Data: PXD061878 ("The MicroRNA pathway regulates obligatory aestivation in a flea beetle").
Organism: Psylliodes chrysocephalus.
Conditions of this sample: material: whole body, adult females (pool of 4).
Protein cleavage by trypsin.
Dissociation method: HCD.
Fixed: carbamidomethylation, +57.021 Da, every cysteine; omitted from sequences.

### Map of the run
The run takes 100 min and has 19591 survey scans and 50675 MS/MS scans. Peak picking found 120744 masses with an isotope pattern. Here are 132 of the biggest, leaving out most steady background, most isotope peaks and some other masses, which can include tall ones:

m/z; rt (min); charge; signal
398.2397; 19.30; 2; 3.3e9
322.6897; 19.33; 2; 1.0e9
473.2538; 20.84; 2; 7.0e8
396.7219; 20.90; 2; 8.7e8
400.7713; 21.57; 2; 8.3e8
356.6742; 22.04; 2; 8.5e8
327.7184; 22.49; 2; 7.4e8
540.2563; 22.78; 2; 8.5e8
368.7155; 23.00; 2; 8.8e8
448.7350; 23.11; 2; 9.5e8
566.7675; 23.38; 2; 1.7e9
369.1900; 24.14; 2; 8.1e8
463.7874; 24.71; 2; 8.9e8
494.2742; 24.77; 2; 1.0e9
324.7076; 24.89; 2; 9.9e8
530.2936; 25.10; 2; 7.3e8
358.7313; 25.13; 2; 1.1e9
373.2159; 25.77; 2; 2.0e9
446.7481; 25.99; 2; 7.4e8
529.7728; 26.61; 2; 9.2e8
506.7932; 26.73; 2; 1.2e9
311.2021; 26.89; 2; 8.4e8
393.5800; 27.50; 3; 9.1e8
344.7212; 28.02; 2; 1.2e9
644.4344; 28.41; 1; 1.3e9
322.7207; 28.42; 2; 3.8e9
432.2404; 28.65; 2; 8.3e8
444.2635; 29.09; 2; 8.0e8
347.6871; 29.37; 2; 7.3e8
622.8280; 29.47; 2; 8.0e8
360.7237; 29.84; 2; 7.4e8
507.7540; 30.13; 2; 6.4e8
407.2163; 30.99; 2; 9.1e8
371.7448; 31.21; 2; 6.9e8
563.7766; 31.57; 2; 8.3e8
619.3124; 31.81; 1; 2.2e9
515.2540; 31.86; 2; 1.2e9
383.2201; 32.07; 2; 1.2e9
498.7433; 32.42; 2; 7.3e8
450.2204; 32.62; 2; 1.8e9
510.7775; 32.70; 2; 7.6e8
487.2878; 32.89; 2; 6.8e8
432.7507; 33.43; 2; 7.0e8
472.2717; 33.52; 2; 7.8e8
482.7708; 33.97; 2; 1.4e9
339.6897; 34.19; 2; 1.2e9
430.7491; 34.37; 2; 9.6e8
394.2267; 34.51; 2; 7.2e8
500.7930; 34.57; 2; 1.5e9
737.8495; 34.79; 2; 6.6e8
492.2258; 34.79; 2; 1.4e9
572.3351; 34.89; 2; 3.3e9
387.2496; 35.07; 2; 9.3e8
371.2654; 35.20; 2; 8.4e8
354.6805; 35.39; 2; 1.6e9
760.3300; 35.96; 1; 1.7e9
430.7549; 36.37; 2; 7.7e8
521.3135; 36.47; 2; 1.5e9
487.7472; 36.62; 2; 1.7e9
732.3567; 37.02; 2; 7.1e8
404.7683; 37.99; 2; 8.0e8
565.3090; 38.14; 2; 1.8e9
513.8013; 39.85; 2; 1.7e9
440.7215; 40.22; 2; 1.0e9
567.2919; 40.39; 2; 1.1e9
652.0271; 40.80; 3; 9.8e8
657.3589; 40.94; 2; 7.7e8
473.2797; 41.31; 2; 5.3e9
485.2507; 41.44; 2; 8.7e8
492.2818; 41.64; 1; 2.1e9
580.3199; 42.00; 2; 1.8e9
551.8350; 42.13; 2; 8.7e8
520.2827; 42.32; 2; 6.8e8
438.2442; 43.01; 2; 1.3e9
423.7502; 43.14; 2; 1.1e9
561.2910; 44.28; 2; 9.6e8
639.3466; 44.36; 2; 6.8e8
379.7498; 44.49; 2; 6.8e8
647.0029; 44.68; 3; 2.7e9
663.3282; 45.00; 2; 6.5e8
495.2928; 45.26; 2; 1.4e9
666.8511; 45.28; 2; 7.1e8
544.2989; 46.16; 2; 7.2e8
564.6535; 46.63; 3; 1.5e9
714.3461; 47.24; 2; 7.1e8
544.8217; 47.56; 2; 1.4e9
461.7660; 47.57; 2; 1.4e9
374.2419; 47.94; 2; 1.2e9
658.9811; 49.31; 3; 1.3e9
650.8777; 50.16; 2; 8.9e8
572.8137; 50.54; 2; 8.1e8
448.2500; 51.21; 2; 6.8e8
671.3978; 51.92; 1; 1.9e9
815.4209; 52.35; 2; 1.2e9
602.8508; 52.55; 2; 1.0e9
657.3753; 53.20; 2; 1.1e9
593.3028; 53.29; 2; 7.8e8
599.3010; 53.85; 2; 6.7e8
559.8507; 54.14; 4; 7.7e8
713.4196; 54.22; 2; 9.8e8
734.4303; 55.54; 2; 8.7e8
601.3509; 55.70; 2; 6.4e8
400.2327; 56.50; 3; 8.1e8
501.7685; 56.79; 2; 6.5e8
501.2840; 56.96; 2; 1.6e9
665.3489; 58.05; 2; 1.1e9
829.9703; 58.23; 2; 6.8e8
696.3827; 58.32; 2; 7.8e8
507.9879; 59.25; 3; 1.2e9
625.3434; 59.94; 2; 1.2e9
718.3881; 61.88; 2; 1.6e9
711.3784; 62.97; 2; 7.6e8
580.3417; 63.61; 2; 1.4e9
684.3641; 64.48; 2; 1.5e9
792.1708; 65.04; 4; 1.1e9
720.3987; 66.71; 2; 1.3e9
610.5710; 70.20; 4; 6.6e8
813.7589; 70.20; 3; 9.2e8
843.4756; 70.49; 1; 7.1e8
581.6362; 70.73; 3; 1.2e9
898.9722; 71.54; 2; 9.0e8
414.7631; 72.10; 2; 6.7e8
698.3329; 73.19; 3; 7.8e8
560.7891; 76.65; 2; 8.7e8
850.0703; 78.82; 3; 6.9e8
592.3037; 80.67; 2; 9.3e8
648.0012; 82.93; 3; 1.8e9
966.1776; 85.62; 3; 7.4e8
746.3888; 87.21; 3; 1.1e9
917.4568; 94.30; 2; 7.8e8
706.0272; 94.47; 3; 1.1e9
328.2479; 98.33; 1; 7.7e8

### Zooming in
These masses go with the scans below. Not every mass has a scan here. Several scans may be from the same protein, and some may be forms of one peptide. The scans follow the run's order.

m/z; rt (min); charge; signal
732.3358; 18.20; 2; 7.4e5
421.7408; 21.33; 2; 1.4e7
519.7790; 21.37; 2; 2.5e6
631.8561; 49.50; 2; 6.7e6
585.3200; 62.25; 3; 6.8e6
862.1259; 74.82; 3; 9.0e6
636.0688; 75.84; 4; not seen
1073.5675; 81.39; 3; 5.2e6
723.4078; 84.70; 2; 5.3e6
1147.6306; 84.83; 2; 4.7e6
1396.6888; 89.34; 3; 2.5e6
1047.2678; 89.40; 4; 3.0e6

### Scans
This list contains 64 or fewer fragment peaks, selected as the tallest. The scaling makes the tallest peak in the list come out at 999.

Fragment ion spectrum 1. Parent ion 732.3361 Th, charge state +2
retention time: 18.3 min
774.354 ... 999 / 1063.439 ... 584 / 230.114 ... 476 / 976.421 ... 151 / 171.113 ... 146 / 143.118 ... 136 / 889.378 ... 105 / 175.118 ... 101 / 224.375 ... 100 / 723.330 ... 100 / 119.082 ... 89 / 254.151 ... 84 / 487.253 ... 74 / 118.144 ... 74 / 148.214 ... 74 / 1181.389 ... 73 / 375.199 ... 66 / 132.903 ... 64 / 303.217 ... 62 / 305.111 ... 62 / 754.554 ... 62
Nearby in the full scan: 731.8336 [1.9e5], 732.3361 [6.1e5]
Ion assignments:
m/z 175.118: y1 +R
m/z 375.199: y3 +AE
m/z 774.354: y7
m/z 889.378: y8 +D
m/z 976.421: y9 +S
m/z 1063.439: y10 +S
m/z 171.113: b2 +GI
m/z 487.253: b5 +TQS
m/z 254.151: b3-H2O
m/z 143.118: a2
m/z 723.330: precursor-NH3++
m/z 230.114: int TQ
ID: GITQSSDPACAAER as its M+1 isotope
Estimated confidence: very high, 99%
Alternative assignments: none in contention

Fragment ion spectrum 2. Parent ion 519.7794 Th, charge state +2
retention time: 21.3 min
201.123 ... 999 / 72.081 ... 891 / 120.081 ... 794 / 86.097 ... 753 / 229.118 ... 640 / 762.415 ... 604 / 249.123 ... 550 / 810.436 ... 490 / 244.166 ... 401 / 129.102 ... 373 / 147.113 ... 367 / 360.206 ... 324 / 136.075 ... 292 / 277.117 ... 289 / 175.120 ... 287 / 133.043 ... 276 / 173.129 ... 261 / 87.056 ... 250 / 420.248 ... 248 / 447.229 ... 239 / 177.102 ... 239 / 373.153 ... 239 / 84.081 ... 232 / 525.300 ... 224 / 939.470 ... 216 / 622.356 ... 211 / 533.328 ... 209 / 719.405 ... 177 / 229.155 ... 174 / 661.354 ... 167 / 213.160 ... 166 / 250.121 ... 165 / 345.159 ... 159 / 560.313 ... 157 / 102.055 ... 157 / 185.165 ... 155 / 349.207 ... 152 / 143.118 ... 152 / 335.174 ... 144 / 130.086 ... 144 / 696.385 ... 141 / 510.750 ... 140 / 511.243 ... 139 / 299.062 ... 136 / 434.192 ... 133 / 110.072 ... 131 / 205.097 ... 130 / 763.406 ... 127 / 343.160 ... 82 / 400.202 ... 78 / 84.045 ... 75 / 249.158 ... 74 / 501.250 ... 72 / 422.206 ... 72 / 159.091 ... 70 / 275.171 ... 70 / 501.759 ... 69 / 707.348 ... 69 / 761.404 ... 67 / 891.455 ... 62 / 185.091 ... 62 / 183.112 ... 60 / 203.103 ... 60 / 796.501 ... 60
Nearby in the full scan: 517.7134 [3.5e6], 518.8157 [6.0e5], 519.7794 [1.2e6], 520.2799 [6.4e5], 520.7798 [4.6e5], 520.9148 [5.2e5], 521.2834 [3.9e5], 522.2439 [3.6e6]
Ion assignments:
m/z 147.113: y1 +K
m/z 349.207: y3 +TT
m/z 420.248: y4 +A
m/z 533.328: y5 +L
m/z 696.385: y6 +Y
m/z 810.436: y7 +N
m/z 939.470: y8 +E
m/z 229.118: b2 +VE
m/z 343.160: b3 +N
m/z 129.102: y1-H2O
m/z 130.086: y1-NH3
m/z 201.123: a2
m/z 72.081: immonium V
m/z 84.045: immonium E-H2O
m/z 84.081: immonium K-NH3
m/z 86.097: immonium L/I
m/z 87.056: immonium N
m/z 102.055: immonium E
m/z 136.075: immonium Y
ID: VENYLATTK
Estimated confidence: very high, 99%
Alternative assignments: none in contention

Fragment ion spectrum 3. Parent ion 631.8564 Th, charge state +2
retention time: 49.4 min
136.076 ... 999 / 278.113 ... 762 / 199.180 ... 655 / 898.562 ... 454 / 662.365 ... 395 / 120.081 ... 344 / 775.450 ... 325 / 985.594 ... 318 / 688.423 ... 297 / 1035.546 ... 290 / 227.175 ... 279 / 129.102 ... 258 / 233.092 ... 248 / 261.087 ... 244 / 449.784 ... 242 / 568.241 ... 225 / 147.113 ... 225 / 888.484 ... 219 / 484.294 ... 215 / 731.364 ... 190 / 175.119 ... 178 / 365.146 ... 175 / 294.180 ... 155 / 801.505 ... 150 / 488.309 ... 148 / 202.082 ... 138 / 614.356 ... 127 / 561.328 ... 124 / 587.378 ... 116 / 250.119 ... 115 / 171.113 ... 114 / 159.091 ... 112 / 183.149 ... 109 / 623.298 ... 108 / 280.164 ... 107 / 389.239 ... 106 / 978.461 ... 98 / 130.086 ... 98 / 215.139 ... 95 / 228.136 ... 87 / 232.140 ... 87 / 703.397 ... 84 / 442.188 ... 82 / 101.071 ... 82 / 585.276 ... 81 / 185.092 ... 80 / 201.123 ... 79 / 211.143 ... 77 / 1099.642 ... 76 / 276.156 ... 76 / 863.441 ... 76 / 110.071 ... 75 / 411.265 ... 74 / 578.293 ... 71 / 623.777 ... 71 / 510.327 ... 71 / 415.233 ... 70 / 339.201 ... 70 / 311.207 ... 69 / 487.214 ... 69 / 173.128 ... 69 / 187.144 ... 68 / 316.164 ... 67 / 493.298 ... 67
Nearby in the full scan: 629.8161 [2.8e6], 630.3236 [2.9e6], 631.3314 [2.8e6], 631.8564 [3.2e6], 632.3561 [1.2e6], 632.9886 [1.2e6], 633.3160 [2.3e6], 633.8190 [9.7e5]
Ion assignments:
m/z 147.113: y1 +K
m/z 276.156: y2 +E
m/z 389.239: y3 +L
m/z 488.309: y4 +V
m/z 587.378: y5 +V
m/z 688.423: y6 +T
m/z 801.505: y7 +L
m/z 898.562: y8 +P
m/z 449.784: y8++
m/z 985.594: y9 +S
m/z 493.298: y9++
m/z 1099.642: y10 +N
m/z 278.113: b2 +YN
m/z 365.146: b3 +S
m/z 129.102: y1-H2O
m/z 130.086: y1-NH3
m/z 484.294: y9-H2O++
m/z 261.087: b2-NH3
m/z 250.119: a2
m/z 173.128: int TV-CO
m/z 183.149: int PL-CO
m/z 185.092: int SP
m/z 187.144: int LT-CO
m/z 201.123: int TV
m/z 202.082: int NS
m/z 211.143: int PL
m/z 215.139: int LT
m/z 510.327: int PLTVV
m/z 136.076: immonium Y
ID: YNSPLTVVLEK
Estimated confidence: very high, 99%
Alternative assignments: none in contention

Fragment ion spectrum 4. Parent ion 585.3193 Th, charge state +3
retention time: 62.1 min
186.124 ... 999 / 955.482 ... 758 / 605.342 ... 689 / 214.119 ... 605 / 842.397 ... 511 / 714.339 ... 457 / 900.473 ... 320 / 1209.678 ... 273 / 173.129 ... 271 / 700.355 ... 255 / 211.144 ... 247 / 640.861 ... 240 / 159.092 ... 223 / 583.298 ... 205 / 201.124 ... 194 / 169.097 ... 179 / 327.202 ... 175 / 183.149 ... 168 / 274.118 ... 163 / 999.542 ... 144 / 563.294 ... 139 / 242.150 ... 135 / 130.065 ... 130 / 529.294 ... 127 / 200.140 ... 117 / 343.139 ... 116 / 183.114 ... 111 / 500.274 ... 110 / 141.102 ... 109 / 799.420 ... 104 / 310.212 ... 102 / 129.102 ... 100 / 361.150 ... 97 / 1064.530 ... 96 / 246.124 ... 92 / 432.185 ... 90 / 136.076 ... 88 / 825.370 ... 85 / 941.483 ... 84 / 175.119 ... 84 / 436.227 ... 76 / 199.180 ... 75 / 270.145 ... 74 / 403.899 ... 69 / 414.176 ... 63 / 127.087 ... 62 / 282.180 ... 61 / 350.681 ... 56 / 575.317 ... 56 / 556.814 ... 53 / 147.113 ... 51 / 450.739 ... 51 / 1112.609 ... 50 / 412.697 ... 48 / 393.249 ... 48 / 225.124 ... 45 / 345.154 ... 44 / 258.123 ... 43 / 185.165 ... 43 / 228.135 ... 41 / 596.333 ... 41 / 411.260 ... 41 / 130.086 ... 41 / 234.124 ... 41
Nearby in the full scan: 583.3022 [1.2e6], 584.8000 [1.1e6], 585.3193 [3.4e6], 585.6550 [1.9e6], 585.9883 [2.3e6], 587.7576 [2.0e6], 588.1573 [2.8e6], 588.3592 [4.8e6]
Ion assignments:
m/z 175.119: y1 +R
m/z 563.294: y5
m/z 700.355: y6 +H
m/z 350.681: y6++
m/z 799.420: y7 +V
m/z 900.473: y8 +T
m/z 450.739: y8++
m/z 999.542: y9 +V
m/z 500.274: y9++
m/z 556.814: y10++ +L
m/z 1209.678: y11 +P
m/z 605.342: y11++
m/z 640.861: y12++ +A
m/z 201.124: b2 +IS
m/z 596.333: b11++
m/z 183.114: b2-H2O
m/z 270.145: b3-H2O
m/z 173.129: a2
m/z 282.180: int APL
m/z 310.212: int PLV
m/z 343.139: int SSW-H2O
m/z 345.154: int SWA
m/z 361.150: int SSW
m/z 411.260: int PLVT
m/z 432.185: int SSWA
m/z 159.092: immonium W
ID: ISSWAPLVTVHSLMGR
Estimated confidence: very high, 99%
Alternative assignments: none in contention

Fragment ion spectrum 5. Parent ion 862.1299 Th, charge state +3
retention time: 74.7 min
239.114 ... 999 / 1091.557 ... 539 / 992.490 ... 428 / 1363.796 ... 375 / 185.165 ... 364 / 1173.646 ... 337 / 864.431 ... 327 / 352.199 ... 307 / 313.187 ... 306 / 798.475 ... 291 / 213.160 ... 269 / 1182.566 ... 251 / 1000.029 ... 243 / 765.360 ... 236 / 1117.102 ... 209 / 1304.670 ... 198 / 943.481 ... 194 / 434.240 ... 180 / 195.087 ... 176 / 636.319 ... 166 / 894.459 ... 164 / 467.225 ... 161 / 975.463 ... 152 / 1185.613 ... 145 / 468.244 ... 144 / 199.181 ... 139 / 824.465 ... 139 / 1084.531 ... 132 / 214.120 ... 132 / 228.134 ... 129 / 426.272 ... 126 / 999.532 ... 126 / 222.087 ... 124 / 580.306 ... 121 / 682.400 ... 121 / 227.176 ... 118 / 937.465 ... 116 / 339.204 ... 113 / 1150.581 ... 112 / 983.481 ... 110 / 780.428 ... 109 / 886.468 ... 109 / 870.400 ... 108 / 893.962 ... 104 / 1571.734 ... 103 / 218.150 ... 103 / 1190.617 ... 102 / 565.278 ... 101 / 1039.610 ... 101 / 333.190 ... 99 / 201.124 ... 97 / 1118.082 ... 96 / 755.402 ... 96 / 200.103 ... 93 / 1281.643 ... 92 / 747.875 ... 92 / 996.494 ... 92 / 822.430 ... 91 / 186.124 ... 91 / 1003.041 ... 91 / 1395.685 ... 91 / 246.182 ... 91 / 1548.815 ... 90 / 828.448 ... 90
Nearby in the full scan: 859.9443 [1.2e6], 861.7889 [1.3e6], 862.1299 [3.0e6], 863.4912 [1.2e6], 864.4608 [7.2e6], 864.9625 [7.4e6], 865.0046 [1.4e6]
Ion assignments:
m/z 218.150: y2 +AK
m/z 798.475: y7
m/z 1039.610: y9 +LQ
m/z 1363.796: y12 +PNL
m/z 682.400: y12++
m/z 824.465: y14++ +FH
m/z 1003.041: y17++ +LED
m/z 1117.102: y19++ +DI
m/z 1173.646: y20++ +I
m/z 828.448: y21+++ +H
m/z 239.114: b2 +TH
m/z 352.199: b3 +I
m/z 467.225: b4 +D
m/z 580.306: b5 +I
m/z 822.430: b7 +LE
m/z 937.465: b8 +D
m/z 1084.531: b9 +F
m/z 893.962: b15++
m/z 201.124: y2-NH3
m/z 339.204: int LQP
m/z 468.244: int PLQE
m/z 894.459: b15++ iso1
ID: THIDILEDFHPNLLQPLQEIAK
Estimated confidence: very high, 99%
Alternative assignments: none in contention

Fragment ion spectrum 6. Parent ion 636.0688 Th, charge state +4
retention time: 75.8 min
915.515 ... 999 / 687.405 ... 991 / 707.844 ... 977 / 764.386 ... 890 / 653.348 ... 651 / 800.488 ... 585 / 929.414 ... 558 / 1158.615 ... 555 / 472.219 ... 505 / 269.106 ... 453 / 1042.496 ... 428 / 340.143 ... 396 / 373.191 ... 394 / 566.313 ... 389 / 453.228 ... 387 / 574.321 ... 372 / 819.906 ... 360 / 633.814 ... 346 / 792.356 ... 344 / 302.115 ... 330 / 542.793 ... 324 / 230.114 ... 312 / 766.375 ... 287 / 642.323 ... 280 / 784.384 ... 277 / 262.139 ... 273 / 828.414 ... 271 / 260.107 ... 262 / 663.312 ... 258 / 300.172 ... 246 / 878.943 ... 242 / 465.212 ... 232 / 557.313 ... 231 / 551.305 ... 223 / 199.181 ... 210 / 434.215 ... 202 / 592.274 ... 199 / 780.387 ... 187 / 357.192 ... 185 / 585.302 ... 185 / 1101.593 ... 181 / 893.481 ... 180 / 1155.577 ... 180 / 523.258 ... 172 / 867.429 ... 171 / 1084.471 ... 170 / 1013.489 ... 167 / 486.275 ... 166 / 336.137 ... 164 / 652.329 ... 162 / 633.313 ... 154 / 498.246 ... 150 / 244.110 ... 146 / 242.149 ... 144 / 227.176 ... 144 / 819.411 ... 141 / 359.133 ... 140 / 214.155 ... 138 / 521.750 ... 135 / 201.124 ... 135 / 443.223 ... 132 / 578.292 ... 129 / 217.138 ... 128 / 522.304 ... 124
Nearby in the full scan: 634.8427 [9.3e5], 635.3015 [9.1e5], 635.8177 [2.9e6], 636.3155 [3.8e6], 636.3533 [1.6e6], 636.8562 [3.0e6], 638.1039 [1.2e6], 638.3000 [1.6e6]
Ion assignments:
m/z 262.139: y2 +DK
m/z 592.274: y5 +GCI
m/z 663.312: y6 +A
m/z 792.356: y7 +E
m/z 929.414: y8 +H
m/z 465.212: y8++
m/z 1042.496: y9 +L
m/z 521.750: y9++
m/z 1155.577: y10 +I
m/z 578.292: y10++
m/z 642.323: y11++ +Q
m/z 707.844: y12++ +M
m/z 764.386: y13++ +L
m/z 828.414: y14++ +Q
m/z 878.943: y15++ +T
m/z 269.106: b2 +MH
m/z 340.143: b3 +A
m/z 453.228: b4 +L
m/z 566.313: b5 +L
m/z 653.348: b6 +S
m/z 784.384: b7 +M
m/z 443.223: b8++ +T
m/z 1013.489: b9 +Q
m/z 633.313: y11-H2O++
m/z 633.814: y11-NH3++
m/z 819.411: y14-H2O++
m/z 819.906: y14-NH3++
m/z 766.375: b7-H2O
m/z 867.429: b8-H2O
m/z 434.215: b8-H2O++
m/z 498.246: b9-H2O++
m/z 199.181: int LL-CO
m/z 201.124: int LS
m/z 214.155: int QL-CO
m/z 227.176: int LL
m/z 230.114: int TQ
m/z 242.149: int QL
m/z 260.107: int MQ
m/z 373.191: int QLM
m/z 486.275: int LMQI
ID: MHALLSMTQLMQILHEAGCIDK as its M+1 isotope
Estimated confidence: very high, 99%
Alternative assignments: none in contention

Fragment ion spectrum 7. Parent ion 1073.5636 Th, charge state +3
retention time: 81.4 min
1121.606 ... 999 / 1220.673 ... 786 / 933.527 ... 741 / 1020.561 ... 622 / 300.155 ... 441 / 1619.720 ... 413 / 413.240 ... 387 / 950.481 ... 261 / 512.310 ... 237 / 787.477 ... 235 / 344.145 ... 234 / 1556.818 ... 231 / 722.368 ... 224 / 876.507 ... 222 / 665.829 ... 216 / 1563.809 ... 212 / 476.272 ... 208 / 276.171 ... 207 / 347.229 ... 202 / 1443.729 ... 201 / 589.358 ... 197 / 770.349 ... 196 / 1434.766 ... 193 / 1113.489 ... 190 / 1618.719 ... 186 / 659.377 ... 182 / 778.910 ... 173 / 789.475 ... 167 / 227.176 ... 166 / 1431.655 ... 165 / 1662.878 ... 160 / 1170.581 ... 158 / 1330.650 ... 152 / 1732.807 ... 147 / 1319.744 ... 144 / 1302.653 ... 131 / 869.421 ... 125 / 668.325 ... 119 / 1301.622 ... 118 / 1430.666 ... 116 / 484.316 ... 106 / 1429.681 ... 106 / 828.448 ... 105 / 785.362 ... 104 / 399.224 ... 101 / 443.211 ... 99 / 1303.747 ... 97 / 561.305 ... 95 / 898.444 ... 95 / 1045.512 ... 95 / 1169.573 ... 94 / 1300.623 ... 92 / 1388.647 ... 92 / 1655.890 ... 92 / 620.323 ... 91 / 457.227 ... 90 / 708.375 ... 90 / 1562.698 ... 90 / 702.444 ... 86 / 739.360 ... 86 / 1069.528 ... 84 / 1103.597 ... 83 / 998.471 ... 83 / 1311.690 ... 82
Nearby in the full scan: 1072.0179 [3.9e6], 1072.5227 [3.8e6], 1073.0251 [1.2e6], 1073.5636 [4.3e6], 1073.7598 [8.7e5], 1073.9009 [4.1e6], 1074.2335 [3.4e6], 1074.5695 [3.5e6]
Ion assignments:
m/z 347.229: y3 +TVK
m/z 476.272: y4 +E
m/z 589.358: y5 +L
m/z 702.444: y6 +I
m/z 789.475: y7 +S
m/z 876.507: y8 +S
m/z 933.527: y9 +G
m/z 1020.561: y10 +S
m/z 1121.606: y11 +T
m/z 561.305: y11++
m/z 1220.673: y12 +V
m/z 1319.744: y13 +V
m/z 1434.766: y14 +D
m/z 1563.809: y15 +E
m/z 1662.878: y16 +V
m/z 227.176: b2 +LI
m/z 413.240: b4 +EG
m/z 512.310: b5 +V
m/z 659.377: b6 +F
m/z 787.477: b7 +K
m/z 1330.650: b12
m/z 665.829: b12++
m/z 1443.729: b13 +L
m/z 722.368: b13++
m/z 1556.818: b14 +I
m/z 778.910: b14++
m/z 1655.890: b15 +V
m/z 828.448: b15++
m/z 950.481: b17++ +ED
m/z 1103.597: y11-H2O
m/z 484.316: a5
m/z 1302.653: a12
m/z 276.171: int FK
m/z 300.155: int IEG
m/z 344.145: int VED
m/z 399.224: int IEGV
m/z 443.211: int VEDV
m/z 457.227: int IVED
ID: LIEGVFKPGDNCLIVEDVVTSGSSILETVK
Estimated confidence: very high, 99%
Alternative assignments: none in contention

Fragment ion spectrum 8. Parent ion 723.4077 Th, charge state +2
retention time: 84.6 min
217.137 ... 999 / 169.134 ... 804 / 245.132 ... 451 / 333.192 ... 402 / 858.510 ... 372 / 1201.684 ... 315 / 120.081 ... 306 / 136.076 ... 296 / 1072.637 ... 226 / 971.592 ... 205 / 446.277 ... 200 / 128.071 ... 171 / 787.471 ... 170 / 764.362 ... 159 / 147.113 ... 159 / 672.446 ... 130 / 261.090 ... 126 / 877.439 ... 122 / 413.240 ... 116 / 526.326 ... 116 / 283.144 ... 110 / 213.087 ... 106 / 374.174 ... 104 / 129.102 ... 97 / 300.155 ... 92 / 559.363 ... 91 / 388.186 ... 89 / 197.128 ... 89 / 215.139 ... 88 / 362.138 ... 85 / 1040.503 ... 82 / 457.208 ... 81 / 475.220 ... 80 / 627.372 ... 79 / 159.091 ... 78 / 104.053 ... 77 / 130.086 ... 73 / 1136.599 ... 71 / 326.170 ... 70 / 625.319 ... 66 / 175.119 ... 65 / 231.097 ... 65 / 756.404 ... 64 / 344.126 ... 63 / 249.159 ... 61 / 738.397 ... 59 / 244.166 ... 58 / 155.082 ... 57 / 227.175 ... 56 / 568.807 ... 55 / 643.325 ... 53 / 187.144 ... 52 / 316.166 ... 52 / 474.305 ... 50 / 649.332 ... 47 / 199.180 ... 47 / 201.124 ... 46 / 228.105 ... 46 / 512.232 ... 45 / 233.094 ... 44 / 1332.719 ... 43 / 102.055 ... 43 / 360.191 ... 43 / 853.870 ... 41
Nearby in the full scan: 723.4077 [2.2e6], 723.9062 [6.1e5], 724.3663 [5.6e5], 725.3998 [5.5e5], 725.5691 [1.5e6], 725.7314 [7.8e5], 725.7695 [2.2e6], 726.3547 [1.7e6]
Ion assignments:
m/z 147.113: y1 +K
m/z 333.192: y2 +W
m/z 446.277: y3 +I
m/z 559.363: y4 +L
m/z 672.446: y5 +L
m/z 787.471: y6 +D
m/z 858.510: y7 +A
m/z 971.592: y8 +L
m/z 1072.637: y9 +T
m/z 1201.684: y10 +E
m/z 1332.719: y11 +M
m/z 245.132: b2 +LM
m/z 374.174: b3 +E
m/z 475.220: b4 +T
m/z 129.102: y1-H2O
m/z 130.086: y1-NH3
m/z 316.166: y2-NH3
m/z 457.208: b4-H2O
m/z 217.137: a2
m/z 187.144: int TL-CO
m/z 197.128: int TL-H2O
m/z 199.180: int LL-CO
m/z 213.087: int ET-H2O
m/z 215.139: int TL
m/z 227.175: int LL
m/z 231.097: int ET
m/z 233.094: int ME-CO
m/z 261.090: int ME
m/z 300.155: int LAD
m/z 344.126: int MET-H2O
m/z 362.138: int MET
m/z 413.240: int LADL
m/z 102.055: immonium E
m/z 104.053: immonium M
m/z 159.091: immonium W
ID: LMETLADLLIWK
Estimated confidence: very high, 99%
Alternative assignments: none in contention

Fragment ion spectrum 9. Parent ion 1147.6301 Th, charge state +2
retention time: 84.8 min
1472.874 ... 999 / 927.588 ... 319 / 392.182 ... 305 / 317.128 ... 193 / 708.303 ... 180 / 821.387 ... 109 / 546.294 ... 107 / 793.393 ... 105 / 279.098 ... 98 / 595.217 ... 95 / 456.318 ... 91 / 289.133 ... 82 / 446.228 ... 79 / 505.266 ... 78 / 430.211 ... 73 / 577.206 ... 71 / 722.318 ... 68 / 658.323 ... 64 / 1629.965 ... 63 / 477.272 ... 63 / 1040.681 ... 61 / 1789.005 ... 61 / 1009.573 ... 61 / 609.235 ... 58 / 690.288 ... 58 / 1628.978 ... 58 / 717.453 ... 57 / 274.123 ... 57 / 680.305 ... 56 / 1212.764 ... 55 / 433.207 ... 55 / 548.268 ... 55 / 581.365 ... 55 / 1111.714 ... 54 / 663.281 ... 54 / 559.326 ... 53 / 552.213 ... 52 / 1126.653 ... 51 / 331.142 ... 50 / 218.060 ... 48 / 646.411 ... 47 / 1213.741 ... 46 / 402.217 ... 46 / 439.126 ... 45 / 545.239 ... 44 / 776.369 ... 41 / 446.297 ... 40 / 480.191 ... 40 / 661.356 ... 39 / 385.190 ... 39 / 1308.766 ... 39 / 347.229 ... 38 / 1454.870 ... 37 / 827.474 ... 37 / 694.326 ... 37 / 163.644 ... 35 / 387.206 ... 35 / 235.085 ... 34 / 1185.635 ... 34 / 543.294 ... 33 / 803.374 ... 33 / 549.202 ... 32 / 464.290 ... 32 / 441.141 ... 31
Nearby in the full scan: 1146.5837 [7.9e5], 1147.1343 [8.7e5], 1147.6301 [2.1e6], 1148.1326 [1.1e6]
Ion assignments:
m/z 347.229: y3 +SIK
m/z 446.297: y4 +V
m/z 646.411: y6 +TV
m/z 717.453: y7 +A
m/z 927.588: y9 +PI
m/z 1040.681: y10 +L
m/z 1111.714: y11 +A
m/z 1212.764: y12 +T
m/z 1472.874: y14 +PY
m/z 1628.978: y16 +GV
m/z 1789.005: y17 +C
m/z 279.098: b2 +YD
m/z 392.182: b3 +L
m/z 505.266: b4 +I
m/z 722.318: b6 +CG
m/z 821.387: b7 +V
m/z 1454.870: y14-H2O
m/z 803.374: b7-H2O
m/z 477.272: a4
m/z 694.326: a6
m/z 793.393: a7
m/z 218.060: int CG
m/z 274.123: int IC
m/z 317.128: int CGV
m/z 331.142: int ICG
m/z 387.206: int LIC
m/z 430.211: int ICGV
m/z 433.207: int PYTA
m/z 546.294: int PYTAL
m/z 581.365: int PIATVV
ID: YDLICGVPYTALPIATVVSIK as its M+1 isotope
Estimated confidence: very high, 99%
Alternative assignments: none in contention

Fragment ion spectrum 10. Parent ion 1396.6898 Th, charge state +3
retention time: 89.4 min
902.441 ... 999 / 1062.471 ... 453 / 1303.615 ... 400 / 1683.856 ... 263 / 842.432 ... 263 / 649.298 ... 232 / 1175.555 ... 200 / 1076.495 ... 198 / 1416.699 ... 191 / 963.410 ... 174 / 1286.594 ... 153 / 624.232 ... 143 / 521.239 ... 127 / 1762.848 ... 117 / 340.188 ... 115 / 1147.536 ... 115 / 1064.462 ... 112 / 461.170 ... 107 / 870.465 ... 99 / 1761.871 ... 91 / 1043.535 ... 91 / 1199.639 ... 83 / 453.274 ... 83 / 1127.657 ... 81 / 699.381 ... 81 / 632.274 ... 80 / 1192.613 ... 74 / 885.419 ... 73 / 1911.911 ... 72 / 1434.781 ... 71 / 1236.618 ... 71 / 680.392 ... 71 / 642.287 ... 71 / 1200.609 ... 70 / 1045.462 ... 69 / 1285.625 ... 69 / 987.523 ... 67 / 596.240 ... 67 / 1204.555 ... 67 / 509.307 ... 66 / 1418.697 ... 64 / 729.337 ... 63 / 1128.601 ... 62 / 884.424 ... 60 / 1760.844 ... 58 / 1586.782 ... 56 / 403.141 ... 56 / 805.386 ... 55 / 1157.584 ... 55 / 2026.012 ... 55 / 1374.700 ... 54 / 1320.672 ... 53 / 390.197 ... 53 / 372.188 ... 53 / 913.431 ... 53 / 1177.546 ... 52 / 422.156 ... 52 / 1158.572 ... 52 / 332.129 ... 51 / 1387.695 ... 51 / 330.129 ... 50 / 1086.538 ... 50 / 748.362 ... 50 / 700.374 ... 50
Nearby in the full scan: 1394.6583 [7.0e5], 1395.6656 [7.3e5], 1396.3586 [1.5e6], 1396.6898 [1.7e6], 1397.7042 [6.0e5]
Ion assignments:
m/z 390.197: y3 +ENK
m/z 521.239: y4 +M
m/z 649.298: y5 +Q
m/z 748.362: y6 +V
m/z 805.386: y7 +G
m/z 902.441: y8 +P
m/z 1062.471: y9 +C
m/z 1175.555: y10 +L
m/z 1416.699: y12 +IQ
m/z 1683.856: y15 +PGL
m/z 842.432: y15++
m/z 332.129: b3 +MAE
m/z 461.170: b4 +E
m/z 624.232: b5 +Y
m/z 963.410: b8 +PEL
m/z 1076.495: b9 +I
m/z 1147.536: b10 +A
m/z 1204.555: b11 +G
m/z 1303.615: b12 +V
m/z 372.188: y3-H2O
m/z 632.274: y5-NH3
m/z 884.424: y8-H2O
m/z 885.419: y8-NH3
m/z 1286.594: y11-NH3
m/z 1285.625: b12-H2O
m/z 596.240: a5
m/z 330.129: int AEE
m/z 340.188: int PEL
m/z 403.141: int CQN
m/z 422.156: int EEY
m/z 453.274: int PELI
m/z 509.307: int PGLIQ
m/z 642.287: int PGVQME
m/z 699.381: int PLFLNN
ID: MAEEYPELIAGVVCQNPLFLNNPGLIQLCPGVQMENK as its M+2 isotope
Estimated confidence: moderate, 75%
Alternative assignments: MAEEYPELIAGVVCQNPLFLN(+0.98)NPGLIQLCPGVQMENK as its M+1 isotope, very low, 10%; MAEEYPELIAGVVCQNPLFLNN(+0.98)PGLIQLCPGVQMENK as its M+1 isotope, very low, 5%

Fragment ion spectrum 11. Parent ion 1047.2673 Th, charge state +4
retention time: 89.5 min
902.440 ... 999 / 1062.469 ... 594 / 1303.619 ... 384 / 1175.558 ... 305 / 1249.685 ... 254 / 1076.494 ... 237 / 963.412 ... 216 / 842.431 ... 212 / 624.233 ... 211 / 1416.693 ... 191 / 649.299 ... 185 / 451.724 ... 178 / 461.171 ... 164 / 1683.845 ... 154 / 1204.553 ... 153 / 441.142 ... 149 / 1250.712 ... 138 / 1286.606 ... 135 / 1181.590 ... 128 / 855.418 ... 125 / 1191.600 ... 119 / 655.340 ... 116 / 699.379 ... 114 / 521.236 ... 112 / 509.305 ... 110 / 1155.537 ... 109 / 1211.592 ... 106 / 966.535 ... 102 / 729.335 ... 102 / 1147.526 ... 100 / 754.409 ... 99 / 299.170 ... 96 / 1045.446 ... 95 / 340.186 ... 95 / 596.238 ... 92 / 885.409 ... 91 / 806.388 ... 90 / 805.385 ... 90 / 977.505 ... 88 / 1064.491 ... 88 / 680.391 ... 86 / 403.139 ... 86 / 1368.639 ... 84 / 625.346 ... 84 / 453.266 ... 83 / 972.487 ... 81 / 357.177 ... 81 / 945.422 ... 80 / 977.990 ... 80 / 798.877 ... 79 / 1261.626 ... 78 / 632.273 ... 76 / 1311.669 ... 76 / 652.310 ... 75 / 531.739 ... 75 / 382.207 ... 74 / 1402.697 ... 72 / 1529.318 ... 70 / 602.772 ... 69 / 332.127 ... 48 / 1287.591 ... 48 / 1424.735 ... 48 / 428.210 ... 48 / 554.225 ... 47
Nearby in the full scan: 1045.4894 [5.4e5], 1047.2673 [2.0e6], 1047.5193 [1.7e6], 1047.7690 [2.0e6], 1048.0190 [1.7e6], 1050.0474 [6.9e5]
Ion assignments:
m/z 521.236: y4
m/z 649.299: y5 +Q
m/z 805.385: y7 +GV
m/z 902.440: y8 +P
m/z 451.724: y8++
m/z 1062.469: y9 +C
m/z 531.739: y9++
m/z 1175.558: y10 +L
m/z 652.310: y11++ +Q
m/z 1416.693: y12 +I
m/z 1683.845: y15 +PGL
m/z 842.431: y15++
m/z 332.127: b3 +MAE
m/z 461.171: b4 +E
m/z 624.233: b5 +Y
m/z 963.412: b8 +PEL
m/z 1076.494: b9 +I
m/z 1147.526: b10 +A
m/z 1204.553: b11 +G
m/z 1303.619: b12 +V
m/z 1402.697: b13 +V
m/z 632.273: y5-NH3
m/z 885.409: y8-NH3
m/z 1045.446: y9-NH3
m/z 596.238: a5
m/z 340.186: int PEL
m/z 382.207: int NPGL
m/z 403.139: int CQN
m/z 509.305: int PGLIQ
m/z 699.379: int PLFLNN
m/z 806.388: y7 iso1
ID: MAEEYPELIAGVVCQNPLFLNNPGLIQLCPGVQMENK
Estimated confidence: very high, 99%
Alternative assignments: none in contention

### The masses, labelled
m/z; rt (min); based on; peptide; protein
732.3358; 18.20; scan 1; GITQSSDPACAAER as its M+1 isotope; Uridine 5'-monophosphate synthase (A0A9P0GGE8)
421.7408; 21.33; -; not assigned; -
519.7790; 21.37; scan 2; VENYLATTK; Uridine 5'-monophosphate synthase (A0A9P0GGE8)
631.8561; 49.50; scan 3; YNSPLTVVLEK; Uridine 5'-monophosphate synthase (A0A9P0GGE8)
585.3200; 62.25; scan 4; ISSWAPLVTVHSLMGR; Uridine 5'-monophosphate synthase (A0A9P0GGE8)
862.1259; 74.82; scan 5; THIDILEDFHPNLLQPLQEIAK; Uridine 5'-monophosphate synthase (A0A9P0GGE8)
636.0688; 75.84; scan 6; MHALLSMTQLMQILHEAGCIDK as its M+1 isotope; Uridine 5'-monophosphate synthase (A0A9P0GGE8)
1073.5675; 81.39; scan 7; LIEGVFKPGDNCLIVEDVVTSGSSILETVK; Uridine 5'-monophosphate synthase (A0A9P0GGE8)
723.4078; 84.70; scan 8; LMETLADLLIWK; Uridine 5'-monophosphate synthase (A0A9P0GGE8)
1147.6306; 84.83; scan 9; YDLICGVPYTALPIATVVSIK as its M+1 isotope; Uridine 5'-monophosphate synthase (A0A9P0GGE8)
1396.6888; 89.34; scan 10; MAEEYPELIAGVVCQNPLFLNNPGLIQLCPGVQMENK as its M+2 isotope (uncertain); Uridine 5'-monophosphate synthase (A0A9P0GGE8)
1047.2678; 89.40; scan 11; MAEEYPELIAGVVCQNPLFLNNPGLIQLCPGVQMENK; Uridine 5'-monophosphate synthase (A0A9P0GGE8)

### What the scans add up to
- Scans 1, 2, 3, 4, 5, 6, 7, 8, 9, 10 and 11: 10 peptides of Uridine 5'-monophosphate synthase (PSYICH_LOCUS11791, A0A9P0GGE8). These scans cover residues 46-57, 64-84, 104-133, 166-187, 193-201, 274-295, 325-340, 381-417, 425-435 and 445-458 of its 475 residues.